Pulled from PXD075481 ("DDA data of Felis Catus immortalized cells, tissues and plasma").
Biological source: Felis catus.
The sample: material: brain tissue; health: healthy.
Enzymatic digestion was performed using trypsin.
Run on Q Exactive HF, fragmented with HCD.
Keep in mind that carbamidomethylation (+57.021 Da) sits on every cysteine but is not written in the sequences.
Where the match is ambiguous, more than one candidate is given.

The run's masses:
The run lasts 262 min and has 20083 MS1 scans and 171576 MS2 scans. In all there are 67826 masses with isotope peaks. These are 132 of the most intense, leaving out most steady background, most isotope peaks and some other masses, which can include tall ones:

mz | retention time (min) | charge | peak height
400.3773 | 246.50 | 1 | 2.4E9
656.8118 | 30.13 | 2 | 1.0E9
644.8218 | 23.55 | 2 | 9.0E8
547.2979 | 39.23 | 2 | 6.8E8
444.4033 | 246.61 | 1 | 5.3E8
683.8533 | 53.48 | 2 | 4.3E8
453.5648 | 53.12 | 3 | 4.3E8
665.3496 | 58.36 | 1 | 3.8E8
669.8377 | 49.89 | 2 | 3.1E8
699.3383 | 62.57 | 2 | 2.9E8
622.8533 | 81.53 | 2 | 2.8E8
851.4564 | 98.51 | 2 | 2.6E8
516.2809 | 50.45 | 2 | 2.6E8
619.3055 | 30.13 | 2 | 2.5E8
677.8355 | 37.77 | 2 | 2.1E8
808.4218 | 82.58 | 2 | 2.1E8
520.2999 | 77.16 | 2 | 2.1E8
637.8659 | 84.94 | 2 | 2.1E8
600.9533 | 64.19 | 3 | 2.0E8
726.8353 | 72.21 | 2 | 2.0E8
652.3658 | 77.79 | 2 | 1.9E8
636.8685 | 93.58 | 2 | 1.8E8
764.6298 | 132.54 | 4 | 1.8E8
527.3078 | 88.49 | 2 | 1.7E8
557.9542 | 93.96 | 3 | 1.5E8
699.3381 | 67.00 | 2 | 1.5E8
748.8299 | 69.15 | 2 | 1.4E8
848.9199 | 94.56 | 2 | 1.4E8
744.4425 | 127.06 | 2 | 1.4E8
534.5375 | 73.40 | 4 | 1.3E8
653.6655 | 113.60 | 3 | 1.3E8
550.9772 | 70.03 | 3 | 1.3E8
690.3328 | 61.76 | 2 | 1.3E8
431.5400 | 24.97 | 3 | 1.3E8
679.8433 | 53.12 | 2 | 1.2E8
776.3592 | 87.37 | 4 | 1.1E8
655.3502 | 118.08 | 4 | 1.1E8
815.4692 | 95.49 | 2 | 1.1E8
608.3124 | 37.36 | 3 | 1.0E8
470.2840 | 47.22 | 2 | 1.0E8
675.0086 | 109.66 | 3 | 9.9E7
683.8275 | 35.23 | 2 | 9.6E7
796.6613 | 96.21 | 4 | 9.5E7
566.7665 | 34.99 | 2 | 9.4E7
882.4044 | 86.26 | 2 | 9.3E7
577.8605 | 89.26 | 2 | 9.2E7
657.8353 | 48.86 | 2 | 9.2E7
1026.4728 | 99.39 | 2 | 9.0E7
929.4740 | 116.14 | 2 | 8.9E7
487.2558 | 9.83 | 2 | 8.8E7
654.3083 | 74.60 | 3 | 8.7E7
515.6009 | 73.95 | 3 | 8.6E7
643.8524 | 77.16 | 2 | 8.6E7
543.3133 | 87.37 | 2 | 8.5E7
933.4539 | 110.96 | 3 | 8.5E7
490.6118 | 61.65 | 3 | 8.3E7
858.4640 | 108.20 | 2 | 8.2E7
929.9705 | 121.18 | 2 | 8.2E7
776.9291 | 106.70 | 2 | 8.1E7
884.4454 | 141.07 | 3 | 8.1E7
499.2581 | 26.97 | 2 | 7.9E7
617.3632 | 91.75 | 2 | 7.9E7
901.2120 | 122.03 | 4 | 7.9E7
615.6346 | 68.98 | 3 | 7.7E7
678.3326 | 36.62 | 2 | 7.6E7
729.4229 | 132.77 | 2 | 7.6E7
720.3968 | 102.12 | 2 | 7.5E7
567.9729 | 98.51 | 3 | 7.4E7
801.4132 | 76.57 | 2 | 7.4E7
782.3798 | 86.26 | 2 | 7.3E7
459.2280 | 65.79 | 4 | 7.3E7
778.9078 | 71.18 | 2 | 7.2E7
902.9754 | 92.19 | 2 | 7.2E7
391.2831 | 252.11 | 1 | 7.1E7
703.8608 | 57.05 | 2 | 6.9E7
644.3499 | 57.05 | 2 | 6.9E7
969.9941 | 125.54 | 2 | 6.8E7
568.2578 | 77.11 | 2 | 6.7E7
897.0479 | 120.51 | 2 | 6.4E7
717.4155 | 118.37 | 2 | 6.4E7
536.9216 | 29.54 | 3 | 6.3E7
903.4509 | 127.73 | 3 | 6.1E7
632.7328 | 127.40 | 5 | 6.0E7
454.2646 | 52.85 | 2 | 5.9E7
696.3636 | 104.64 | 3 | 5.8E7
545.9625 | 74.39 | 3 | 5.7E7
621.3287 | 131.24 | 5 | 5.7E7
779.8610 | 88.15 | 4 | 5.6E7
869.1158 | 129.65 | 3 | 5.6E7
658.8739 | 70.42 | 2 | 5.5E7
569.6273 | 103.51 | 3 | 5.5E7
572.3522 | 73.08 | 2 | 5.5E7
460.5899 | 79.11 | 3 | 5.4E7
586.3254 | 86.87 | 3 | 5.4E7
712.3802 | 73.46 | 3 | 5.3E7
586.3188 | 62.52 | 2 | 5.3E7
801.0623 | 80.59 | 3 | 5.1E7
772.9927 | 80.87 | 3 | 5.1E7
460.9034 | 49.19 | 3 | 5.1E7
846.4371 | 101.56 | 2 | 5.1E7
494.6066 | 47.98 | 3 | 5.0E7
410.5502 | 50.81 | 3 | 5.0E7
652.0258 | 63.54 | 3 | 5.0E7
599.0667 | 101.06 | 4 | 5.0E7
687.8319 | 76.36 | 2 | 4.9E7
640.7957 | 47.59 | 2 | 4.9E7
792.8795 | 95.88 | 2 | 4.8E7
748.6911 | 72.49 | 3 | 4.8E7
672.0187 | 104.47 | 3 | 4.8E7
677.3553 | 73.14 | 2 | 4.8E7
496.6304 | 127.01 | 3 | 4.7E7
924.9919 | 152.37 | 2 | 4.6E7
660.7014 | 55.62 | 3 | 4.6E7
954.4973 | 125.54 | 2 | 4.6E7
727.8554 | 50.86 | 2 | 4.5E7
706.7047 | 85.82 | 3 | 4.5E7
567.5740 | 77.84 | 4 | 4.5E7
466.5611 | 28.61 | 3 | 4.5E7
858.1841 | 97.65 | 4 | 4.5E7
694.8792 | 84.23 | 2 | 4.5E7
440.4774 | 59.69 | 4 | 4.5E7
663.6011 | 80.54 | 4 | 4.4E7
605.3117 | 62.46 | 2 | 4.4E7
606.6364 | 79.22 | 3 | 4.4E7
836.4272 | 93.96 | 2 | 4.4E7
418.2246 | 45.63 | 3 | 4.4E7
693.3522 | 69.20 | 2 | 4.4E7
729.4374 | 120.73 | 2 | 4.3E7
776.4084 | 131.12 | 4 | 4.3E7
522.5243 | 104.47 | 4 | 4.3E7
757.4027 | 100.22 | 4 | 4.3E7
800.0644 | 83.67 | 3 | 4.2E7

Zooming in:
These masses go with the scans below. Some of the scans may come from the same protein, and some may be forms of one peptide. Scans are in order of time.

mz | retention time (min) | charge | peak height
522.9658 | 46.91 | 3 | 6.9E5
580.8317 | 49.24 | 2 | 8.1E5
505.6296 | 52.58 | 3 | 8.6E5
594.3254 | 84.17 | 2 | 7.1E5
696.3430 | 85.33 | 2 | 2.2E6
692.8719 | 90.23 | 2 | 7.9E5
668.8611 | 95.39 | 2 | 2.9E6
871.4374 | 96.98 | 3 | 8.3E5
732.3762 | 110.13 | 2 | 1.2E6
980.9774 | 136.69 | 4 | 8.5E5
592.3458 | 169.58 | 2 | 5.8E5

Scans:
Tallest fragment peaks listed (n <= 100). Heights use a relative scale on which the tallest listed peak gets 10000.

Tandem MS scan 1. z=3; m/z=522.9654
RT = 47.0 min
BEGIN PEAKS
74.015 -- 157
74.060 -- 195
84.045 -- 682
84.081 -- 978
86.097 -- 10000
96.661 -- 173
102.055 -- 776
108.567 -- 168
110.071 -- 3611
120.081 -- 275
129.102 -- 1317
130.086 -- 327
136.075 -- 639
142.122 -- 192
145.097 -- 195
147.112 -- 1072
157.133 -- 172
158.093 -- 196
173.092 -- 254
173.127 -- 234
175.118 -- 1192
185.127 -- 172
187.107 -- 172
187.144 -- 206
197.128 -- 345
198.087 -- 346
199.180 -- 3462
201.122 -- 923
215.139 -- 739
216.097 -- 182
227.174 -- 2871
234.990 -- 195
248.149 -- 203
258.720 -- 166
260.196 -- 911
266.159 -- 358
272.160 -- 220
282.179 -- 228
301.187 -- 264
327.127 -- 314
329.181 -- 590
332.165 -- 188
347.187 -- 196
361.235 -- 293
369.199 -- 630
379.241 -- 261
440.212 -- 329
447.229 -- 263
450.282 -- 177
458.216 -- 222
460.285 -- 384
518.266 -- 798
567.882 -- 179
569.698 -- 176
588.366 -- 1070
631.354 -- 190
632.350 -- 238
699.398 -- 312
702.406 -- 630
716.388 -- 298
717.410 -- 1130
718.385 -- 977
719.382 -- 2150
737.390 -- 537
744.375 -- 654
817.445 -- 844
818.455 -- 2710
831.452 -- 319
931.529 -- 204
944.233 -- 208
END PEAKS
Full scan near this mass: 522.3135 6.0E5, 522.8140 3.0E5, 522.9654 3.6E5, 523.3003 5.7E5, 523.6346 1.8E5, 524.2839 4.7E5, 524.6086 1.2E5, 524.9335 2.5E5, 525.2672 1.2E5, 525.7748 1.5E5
Assignment: HKIATADIEGSALLK
ID confidence: 99%
Also possible: -
From: Oxidation resistance protein 1 (OXR1, A0ABI7WIA0)
Peak identities: [(74.06, "y1²⁺"), (84.05, "immonium E-H2O"), (84.08, "immonium K-NH3"), (86.10, "immonium L/I"), (102.06, "immonium E"), (110.07, "immonium H"), (129.10, "y1-H2O"), (130.09, "y1-NH3"), (145.10, "AT-CO internal"), (147.11, "y1"), (157.13, "IA-CO internal"), (173.09, "AT internal"), (185.13, "IA internal"), (187.14, "y3²⁺"), (198.09, "GSA-H2O internal"), (216.10, "GSA internal"), (248.15, "b2-H2O"), (260.20, "y2"), (266.16, "b2"), (272.16, "SAL internal"), (329.18, "GSAL internal"), (361.24, "b3-H2O"), (369.20, "b7²⁺"), (379.24, "b3"), (450.28, "b4"), (588.37, "y6"), (699.40, "y7-H2O"), (717.41, "y7"), (719.38, "b7-H2O"), (737.39, "b7")]
Likely interfering peptide: ILVSLATGNR/2 at m/z 522.31, with y1 175.12, b2 227.17, y4 447.23, y5 518.27, y7 718.39, y8 817.45

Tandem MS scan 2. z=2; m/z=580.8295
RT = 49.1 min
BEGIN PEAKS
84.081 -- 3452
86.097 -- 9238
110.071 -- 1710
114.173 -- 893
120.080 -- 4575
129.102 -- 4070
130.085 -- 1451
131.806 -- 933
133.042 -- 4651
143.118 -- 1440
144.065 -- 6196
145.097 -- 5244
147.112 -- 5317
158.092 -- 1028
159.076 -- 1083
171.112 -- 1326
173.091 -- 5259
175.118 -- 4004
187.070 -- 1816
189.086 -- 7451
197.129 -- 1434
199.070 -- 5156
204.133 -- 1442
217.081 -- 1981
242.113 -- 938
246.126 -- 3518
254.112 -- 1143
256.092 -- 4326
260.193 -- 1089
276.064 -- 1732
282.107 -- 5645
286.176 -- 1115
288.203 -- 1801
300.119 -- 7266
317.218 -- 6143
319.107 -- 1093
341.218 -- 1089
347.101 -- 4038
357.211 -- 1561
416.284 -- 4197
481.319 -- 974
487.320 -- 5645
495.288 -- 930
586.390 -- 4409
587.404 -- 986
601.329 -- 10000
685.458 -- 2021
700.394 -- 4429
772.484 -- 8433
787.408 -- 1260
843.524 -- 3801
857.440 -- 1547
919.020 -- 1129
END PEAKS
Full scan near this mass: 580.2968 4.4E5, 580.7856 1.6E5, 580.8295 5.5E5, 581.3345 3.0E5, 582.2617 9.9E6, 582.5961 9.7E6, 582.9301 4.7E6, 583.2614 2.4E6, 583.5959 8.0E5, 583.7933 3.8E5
Assignment: DTTASVVAVGLK
ID confidence: 99%
Also possible: -
From: enoyl-CoA hydratase (HADHA, A0ABI7XMS2)
Peak identities: [(84.08, "immonium K-NH3"), (86.10, "immonium L/I"), (129.10, "y1-H2O"), (130.09, "y1-NH3"), (143.12, "VA-CO internal"), (145.10, "TA-CO internal"), (147.11, "y1"), (159.08, "AS internal"), (171.11, "VA internal"), (173.09, "TA internal"), (189.09, "a2"), (199.07, "b2-H2O"), (217.08, "b2"), (260.19, "y2"), (286.18, "SVV internal"), (300.12, "b3-H2O"), (317.22, "y3"), (341.22, "AVGL internal"), (357.21, "ASVV internal"), (416.28, "y4"), (487.32, "y5"), (586.39, "y6"), (685.46, "y7"), (772.48, "y8"), (843.52, "y9")]

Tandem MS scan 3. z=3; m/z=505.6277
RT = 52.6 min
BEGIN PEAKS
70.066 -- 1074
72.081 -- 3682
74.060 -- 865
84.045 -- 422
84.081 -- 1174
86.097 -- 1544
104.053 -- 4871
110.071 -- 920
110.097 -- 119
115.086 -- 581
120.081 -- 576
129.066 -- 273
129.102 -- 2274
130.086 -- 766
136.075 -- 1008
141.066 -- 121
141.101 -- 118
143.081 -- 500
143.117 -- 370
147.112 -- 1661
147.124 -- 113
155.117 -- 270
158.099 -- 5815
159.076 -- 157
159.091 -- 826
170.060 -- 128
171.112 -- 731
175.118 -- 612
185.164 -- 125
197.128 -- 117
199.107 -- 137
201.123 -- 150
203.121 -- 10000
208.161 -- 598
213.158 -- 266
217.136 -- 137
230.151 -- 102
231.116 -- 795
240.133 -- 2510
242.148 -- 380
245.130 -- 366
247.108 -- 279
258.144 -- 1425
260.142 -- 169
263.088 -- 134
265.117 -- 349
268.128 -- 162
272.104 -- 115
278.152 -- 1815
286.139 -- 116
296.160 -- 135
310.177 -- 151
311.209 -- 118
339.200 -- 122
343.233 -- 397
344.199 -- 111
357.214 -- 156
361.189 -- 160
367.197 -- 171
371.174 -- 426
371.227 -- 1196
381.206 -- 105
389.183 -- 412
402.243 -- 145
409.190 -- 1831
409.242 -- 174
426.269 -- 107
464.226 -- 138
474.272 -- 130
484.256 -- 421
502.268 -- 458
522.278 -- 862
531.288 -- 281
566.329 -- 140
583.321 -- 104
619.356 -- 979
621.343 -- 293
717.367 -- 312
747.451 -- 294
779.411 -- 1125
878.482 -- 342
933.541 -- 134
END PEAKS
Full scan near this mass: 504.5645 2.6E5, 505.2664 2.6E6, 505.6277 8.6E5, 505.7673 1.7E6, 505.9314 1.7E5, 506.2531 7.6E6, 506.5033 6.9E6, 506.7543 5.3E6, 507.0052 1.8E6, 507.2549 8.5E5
Assignment: AAVAAPTSVKPIFSR
ID confidence: 98%
Also possible: -
From: NADH dehydrogenase [ubiquinone] 1 alpha subcomplex subunit 6 (NDUFA6, A0ABI7ZHZ0)
Peak identities: [(70.07, "immonium P"), (72.08, "immonium V"), (74.06, "immonium T"), (84.08, "immonium K-NH3"), (86.10, "immonium L/I"), (115.09, "a2"), (120.08, "immonium F"), (143.08, "b2"), (175.12, "y1"), (242.15, "b3"), (310.18, "y5²⁺"), (566.33, "y10²⁺"), (619.36, "y5"), (747.45, "y6"), (933.54, "y8")]

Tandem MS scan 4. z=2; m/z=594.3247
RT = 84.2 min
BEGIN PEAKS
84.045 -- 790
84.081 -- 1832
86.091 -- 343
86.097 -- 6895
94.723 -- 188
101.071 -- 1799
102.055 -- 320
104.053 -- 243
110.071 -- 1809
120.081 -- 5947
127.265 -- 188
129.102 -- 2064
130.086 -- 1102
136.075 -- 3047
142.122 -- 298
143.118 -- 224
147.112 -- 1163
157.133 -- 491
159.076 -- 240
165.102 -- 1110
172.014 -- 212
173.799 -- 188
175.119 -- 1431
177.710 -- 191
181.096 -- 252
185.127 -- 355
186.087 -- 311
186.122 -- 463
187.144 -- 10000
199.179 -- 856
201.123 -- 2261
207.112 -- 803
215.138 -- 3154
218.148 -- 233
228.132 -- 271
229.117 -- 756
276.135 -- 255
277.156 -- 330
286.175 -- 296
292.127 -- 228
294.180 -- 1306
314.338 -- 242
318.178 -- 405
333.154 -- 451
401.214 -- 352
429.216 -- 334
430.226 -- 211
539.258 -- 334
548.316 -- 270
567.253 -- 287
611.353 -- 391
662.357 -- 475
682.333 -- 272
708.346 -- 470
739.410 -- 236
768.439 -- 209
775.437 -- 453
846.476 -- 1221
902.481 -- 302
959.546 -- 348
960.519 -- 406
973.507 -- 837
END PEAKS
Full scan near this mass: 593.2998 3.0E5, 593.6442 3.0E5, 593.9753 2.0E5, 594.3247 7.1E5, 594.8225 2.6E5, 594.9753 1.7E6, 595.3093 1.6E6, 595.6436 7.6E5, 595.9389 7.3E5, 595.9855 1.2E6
Assignment: TLAYQGFIFK
ID confidence: 99%
Also possible: -
From: Exonuclease domain-containing protein (ERI3, A0ABI7ZPC0)
Peak identities: [(84.05, "immonium Q-NH3"), (84.08, "immonium K-NH3"), (86.10, "immonium L/I"), (101.07, "immonium Q"), (120.08, "immonium F"), (129.10, "y1-H2O"), (130.09, "y1-NH3"), (136.08, "immonium Y"), (147.11, "y1"), (157.13, "LA-CO internal"), (185.13, "LA internal"), (186.09, "QG internal"), (187.14, "a2"), (215.14, "b2"), (277.16, "y2-NH3"), (286.18, "b3"), (292.13, "YQ internal"), (294.18, "y2"), (318.18, "GFI internal"), (333.15, "QGF internal"), (611.35, "y5"), (739.41, "y6"), (902.48, "y7"), (973.51, "y8")]

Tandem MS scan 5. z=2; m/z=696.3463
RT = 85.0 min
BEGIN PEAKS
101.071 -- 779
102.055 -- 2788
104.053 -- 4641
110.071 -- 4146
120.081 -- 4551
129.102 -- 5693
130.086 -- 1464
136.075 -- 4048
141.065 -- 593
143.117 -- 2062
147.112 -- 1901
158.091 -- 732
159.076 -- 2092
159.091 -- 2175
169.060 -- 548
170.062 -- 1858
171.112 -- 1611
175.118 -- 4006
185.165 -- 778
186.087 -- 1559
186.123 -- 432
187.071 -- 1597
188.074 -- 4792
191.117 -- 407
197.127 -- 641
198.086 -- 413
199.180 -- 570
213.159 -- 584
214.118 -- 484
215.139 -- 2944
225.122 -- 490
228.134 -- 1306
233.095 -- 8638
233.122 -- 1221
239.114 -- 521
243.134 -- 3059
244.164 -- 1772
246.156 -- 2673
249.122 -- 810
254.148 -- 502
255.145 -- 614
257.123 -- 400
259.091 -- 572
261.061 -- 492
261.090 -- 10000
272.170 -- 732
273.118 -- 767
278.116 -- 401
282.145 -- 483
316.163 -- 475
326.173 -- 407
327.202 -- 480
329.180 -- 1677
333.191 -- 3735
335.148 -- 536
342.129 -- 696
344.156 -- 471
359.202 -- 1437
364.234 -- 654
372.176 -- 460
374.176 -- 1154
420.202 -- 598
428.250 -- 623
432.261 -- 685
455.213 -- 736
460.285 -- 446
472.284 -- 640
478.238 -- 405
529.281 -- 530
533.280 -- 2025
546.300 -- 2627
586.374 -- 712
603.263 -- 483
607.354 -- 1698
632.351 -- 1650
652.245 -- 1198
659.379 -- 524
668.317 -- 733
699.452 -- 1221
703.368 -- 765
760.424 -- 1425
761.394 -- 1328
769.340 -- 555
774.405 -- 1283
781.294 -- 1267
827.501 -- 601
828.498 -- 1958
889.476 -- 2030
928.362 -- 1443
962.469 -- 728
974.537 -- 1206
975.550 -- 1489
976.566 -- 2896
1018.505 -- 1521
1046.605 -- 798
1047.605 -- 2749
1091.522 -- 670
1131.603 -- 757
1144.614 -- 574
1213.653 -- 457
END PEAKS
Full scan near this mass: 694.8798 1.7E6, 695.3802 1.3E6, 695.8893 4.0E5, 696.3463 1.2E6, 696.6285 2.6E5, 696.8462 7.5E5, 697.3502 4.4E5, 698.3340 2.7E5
Assignment: MELEETINVWK
ID confidence: 99%
Also possible: -
From: NADH dehydrogenase [ubiquinone] 1 alpha subcomplex subunit 6 (NDUFA6, A0ABI7ZHZ0)
Peak identities: [(102.06, "immonium E"), (104.05, "immonium M"), (129.10, "y1-H2O"), (130.09, "y1-NH3"), (147.11, "y1"), (159.09, "immonium W"), (233.10, "a2"), (261.09, "b2"), (316.16, "y2-NH3"), (327.20, "INV internal"), (329.18, "TIN internal"), (333.19, "y2"), (372.18, "ELE internal"), (374.18, "b3"), (428.25, "TINV internal"), (432.26, "y3"), (529.28, "y4-NH3"), (546.30, "y4"), (659.38, "y5"), (760.42, "y6"), (889.48, "y7"), (1018.51, "y8"), (1131.60, "y9")]
Likely interfering peptide: ASGQAFELILSPR/2 at m/z 694.88, with b2 159.08, y1 175.12, y2 272.17, b4 344.16, y3 359.20, y4 472.28, y7 827.50

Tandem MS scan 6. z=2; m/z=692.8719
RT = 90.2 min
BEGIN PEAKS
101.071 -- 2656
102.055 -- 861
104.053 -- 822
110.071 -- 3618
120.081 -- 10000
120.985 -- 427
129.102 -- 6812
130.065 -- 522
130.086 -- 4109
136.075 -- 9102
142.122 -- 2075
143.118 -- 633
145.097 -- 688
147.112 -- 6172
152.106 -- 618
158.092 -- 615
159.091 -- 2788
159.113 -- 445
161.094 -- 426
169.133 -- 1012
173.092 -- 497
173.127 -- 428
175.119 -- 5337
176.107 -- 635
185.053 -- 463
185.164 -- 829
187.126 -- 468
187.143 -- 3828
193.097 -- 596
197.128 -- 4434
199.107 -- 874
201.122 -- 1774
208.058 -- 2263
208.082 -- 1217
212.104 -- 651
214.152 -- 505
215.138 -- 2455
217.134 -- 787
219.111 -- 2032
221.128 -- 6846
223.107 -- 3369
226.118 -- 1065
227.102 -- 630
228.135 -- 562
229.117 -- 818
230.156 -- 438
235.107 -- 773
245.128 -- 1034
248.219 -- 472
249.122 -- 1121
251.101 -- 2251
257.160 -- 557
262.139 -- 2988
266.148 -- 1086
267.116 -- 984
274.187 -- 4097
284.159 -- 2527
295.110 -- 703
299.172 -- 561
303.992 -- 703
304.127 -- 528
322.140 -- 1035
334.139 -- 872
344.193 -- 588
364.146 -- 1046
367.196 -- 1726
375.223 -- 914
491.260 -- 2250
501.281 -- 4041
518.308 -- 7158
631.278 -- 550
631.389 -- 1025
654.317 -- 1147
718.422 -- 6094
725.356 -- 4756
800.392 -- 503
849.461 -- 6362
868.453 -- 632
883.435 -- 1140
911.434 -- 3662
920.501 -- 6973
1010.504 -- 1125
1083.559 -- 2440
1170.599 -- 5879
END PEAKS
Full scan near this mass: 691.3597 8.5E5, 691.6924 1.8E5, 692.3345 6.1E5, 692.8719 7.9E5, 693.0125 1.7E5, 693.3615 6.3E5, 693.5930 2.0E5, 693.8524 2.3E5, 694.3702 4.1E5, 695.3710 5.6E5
Assignment: LTSYAMSIPFVR
ID confidence: 99%
Also possible: -
From: enoyl-CoA hydratase (HADHA, A0ABI7XMS2)
Peak identities: [(104.05, "immonium M"), (120.08, "immonium F"), (136.08, "immonium Y"), (158.09, "y1-NH3"), (173.13, "SI-CO internal"), (175.12, "y1"), (187.14, "a2"), (197.13, "b2-H2O"), (201.12, "SI internal"), (215.14, "b2"), (217.13, "PF-CO internal"), (223.11, "SY-CO internal"), (235.11, "YA internal"), (245.13, "PF internal"), (251.10, "SY internal"), (257.16, "y2-NH3"), (274.19, "y2"), (284.16, "b3-H2O"), (304.13, "SYA-H2O internal"), (322.14, "SYA internal"), (344.19, "PFV internal"), (501.28, "y4-NH3"), (518.31, "y4"), (631.39, "y5"), (718.42, "y6"), (849.46, "y7"), (920.50, "y8"), (1083.56, "y9"), (1170.60, "y10")]

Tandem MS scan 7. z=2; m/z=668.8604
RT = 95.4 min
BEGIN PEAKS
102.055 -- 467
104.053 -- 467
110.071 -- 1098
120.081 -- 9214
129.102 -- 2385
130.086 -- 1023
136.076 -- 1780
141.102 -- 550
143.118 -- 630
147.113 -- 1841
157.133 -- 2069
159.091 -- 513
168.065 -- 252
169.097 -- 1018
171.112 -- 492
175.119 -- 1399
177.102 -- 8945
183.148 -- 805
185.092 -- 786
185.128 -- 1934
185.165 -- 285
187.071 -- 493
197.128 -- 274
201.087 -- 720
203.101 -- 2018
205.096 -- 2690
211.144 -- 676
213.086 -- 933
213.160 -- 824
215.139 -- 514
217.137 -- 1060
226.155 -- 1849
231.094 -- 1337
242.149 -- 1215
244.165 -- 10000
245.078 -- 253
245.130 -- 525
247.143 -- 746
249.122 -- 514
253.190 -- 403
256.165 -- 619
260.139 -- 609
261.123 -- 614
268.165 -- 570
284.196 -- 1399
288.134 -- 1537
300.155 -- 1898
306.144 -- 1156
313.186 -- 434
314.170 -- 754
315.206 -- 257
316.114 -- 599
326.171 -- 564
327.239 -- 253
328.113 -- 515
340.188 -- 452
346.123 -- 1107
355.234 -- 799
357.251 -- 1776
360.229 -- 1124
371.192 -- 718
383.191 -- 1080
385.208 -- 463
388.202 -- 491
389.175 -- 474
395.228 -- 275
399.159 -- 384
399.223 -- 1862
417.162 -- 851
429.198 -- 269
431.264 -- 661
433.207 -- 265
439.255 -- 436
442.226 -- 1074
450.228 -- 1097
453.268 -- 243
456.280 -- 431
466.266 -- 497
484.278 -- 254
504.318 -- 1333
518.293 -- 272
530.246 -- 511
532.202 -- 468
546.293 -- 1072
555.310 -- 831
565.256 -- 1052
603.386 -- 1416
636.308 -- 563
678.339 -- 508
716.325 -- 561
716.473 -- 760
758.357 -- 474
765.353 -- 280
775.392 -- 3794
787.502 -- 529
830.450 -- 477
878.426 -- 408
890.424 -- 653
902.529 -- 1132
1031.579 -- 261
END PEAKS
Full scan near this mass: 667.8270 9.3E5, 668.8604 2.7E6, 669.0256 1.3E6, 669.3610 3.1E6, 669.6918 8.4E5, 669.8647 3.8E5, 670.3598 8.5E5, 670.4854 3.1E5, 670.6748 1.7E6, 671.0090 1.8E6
Assignment: GFTEDAIVFLPK
ID confidence: 99%
Also possible: -
From: Prostaglandin-H2 D-isomerase (PTGDS, Q29487)
Peak identities: [(102.06, "immonium E"), (120.08, "immonium F"), (129.10, "y1-H2O"), (130.09, "y1-NH3"), (147.11, "y1"), (157.13, "AI-CO internal"), (177.10, "a2"), (183.15, "LP-CO internal"), (185.13, "AI internal"), (185.17, "IV-CO internal"), (187.07, "DA internal"), (205.10, "b2"), (211.14, "LP internal"), (213.16, "IV internal"), (226.16, "y2-H2O"), (244.17, "y2"), (245.08, "ED internal"), (247.14, "VF internal"), (249.12, "FT internal"), (284.20, "AIV internal"), (288.13, "b3-H2O"), (300.16, "DAI internal"), (306.14, "b3"), (316.11, "EDA internal"), (328.11, "TED-H2O internal"), (346.12, "TED internal"), (357.25, "y3"), (360.23, "IVF internal"), (399.22, "DAIV internal"), (417.16, "TEDA internal"), (429.20, "EDAI internal"), (431.26, "AIVF internal"), (504.32, "y4"), (532.20, "b5-H2O"), (603.39, "y5"), (716.33, "b7-H2O"), (716.47, "y6"), (787.50, "y7"), (902.53, "y8"), (1031.58, "y9")]

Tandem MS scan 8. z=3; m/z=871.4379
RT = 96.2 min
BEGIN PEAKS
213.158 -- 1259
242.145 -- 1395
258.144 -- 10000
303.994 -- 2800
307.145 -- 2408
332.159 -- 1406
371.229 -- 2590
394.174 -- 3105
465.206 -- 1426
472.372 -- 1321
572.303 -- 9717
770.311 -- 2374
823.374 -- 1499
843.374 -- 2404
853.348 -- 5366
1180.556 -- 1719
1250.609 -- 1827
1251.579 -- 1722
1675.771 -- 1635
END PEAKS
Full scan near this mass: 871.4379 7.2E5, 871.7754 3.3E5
Assignment: SAVLISSKPGCFIAGADINMLASCK at M+2
ID confidence: 60%
Also possible: SAVLISSKPGCFIAGADIN(+0.98)MLASCK at M+1 (prob. 25%)
Deamidation and a 13C precursor both add about 1 Da.
From: enoyl-CoA hydratase (HADHA, A0ABI7XMS2)
Peak identities under the best match: [(213.16, "VL internal"), (258.14, "b3"), (307.15, "y2"), (371.23, "b4"), (394.17, "y3"), (465.21, "y4"), (823.37, "y7"), (1250.61, "y12")]

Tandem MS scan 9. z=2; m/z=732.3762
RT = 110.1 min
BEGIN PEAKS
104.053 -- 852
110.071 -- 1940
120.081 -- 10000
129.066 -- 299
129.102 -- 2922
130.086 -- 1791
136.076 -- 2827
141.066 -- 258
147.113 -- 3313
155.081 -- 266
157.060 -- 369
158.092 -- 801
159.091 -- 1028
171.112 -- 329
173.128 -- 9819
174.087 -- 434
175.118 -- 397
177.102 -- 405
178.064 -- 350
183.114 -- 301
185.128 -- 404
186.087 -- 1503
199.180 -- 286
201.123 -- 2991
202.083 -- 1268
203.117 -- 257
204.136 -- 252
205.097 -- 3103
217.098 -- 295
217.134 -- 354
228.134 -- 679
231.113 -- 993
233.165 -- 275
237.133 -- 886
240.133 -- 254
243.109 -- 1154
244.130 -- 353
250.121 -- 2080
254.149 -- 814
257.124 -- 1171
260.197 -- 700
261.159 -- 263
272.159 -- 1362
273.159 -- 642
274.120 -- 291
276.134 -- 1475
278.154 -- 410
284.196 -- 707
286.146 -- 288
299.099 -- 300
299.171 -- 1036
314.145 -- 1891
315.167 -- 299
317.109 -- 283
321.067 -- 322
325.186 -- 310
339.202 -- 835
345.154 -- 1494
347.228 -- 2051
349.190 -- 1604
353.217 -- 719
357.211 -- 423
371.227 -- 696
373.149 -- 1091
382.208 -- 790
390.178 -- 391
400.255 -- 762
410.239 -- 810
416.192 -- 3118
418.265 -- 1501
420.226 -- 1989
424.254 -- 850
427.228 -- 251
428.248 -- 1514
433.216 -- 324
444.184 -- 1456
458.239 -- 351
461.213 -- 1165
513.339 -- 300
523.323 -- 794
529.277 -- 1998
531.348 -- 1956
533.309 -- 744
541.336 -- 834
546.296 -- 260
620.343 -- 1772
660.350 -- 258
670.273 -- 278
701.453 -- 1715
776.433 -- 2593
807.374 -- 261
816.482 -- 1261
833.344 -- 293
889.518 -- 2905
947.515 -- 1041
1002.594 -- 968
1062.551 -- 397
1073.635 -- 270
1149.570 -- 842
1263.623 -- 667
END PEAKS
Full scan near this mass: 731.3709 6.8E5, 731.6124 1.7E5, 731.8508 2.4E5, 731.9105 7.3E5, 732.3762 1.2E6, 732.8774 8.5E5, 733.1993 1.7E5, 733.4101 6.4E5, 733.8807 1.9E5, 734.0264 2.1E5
Assignment: SLNSDMDGILASLK
ID confidence: 99%
Also possible: -
From: enoyl-CoA hydratase (HADHA, A0ABI7XMS2)
Peak identities: [(104.05, "immonium M"), (129.10, "y1-H2O"), (130.09, "y1-NH3"), (147.11, "y1"), (173.13, "a2"), (183.11, "b2-H2O"), (201.12, "b2"), (254.15, "LAS-H2O internal"), (260.20, "y2"), (272.16, "LAS internal"), (284.20, "GIL internal"), (299.10, "NSD-H2O internal"), (315.17, "b3"), (317.11, "NSD internal"), (347.23, "y3"), (400.26, "y4-H2O"), (418.27, "y4"), (513.34, "y5-H2O"), (531.35, "y5"), (701.45, "y7"), (816.48, "y8"), (947.52, "y9"), (1062.55, "y10"), (1149.57, "y11"), (1263.62, "y12")]

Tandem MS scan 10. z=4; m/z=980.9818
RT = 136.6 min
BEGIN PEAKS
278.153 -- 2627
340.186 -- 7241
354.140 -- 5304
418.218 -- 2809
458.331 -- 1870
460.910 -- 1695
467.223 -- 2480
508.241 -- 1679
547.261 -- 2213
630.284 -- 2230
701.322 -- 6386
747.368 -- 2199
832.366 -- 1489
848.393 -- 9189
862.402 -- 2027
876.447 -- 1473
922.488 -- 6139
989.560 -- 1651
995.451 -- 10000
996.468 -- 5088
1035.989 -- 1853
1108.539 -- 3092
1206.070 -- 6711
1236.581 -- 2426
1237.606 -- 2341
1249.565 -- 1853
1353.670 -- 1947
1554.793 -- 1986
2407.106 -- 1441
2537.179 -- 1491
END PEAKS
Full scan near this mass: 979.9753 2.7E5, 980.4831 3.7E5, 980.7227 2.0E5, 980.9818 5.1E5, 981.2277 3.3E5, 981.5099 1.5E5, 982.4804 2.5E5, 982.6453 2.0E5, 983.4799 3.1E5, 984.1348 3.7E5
Assignment: TDHLYAFFIQWSPEIYAEDTGECTREPGFIVVK at M+2
ID confidence: 90%
Also possible: -
From: Oxidation resistance protein 1 (OXR1, A0ABI7WIA0)
Peak identities: [(340.19, "PEI internal"), (354.14, "b3"), (458.33, "y4"), (467.22, "b4"), (630.28, "b5"), (701.32, "b6"), (848.39, "b7"), (995.45, "b8"), (1035.99, "y18²⁺"), (1108.54, "b9")]

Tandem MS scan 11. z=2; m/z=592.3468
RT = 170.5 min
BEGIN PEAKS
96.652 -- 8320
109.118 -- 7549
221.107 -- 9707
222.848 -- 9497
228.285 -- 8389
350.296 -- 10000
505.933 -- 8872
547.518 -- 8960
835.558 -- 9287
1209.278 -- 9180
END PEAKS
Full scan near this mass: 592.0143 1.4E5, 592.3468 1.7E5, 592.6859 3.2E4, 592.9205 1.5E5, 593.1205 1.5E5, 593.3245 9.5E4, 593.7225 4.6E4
Assignment: FNSILALHLR
ID confidence: 30%
Also possible: another sequence or form (prob. 70%)
From: C2H2-type domain-containing protein (ZNF219, A0ABI7Y6I2), if the peptide is right
Peak identities: [(835.56, "y7")]

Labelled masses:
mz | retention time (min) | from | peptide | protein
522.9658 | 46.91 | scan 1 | HKIATADIEGSALLK | OXR1
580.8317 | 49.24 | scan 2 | DTTASVVAVGLK | HADHA
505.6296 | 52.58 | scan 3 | AAVAAPTSVKPIFSR | NDUFA6
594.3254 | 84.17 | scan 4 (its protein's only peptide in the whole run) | TLAYQGFIFK | ERI3 (rests on one peptide)
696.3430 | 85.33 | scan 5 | MELEETINVWK | NDUFA6
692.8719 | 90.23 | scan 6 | LTSYAMSIPFVR | HADHA
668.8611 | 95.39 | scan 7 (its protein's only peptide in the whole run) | GFTEDAIVFLPK | PTGDS (rests on one peptide)
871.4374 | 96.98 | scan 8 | SAVLISSKPGCFIAGADINMLASCK at M+2 (uncertain) | HADHA
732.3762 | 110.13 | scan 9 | SLNSDMDGILASLK | HADHA
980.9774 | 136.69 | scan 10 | TDHLYAFFIQWSPEIYAEDTGECTREPGFIVVK at M+2 | OXR1
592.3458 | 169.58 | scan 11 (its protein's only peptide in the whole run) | FNSILALHLR (only a guess) | ZNF219, if the peptide is right (rests on one peptide)

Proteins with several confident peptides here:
- Scans 1 and 10: 2 peptides of Oxidation resistance protein 1 (OXR1, A0ABI7WIA0). These scans cover residues 532-546 and 598-630 of its 872 residues.
- Scans 2, 6, 8 and 9: 4 peptides of enoyl-CoA hydratase (HADHA, A0ABI7XMS2). These scans cover residues 87-111, 268-279, 520-531 and 647-660 of its 791 residues.
- Scans 3 and 5: 2 peptides of NADH dehydrogenase [ubiquinone] 1 alpha subcomplex subunit 6 (NDUFA6, A0ABI7ZHZ0). These scans cover residues 9-23 and 88-98 of its 128 residues.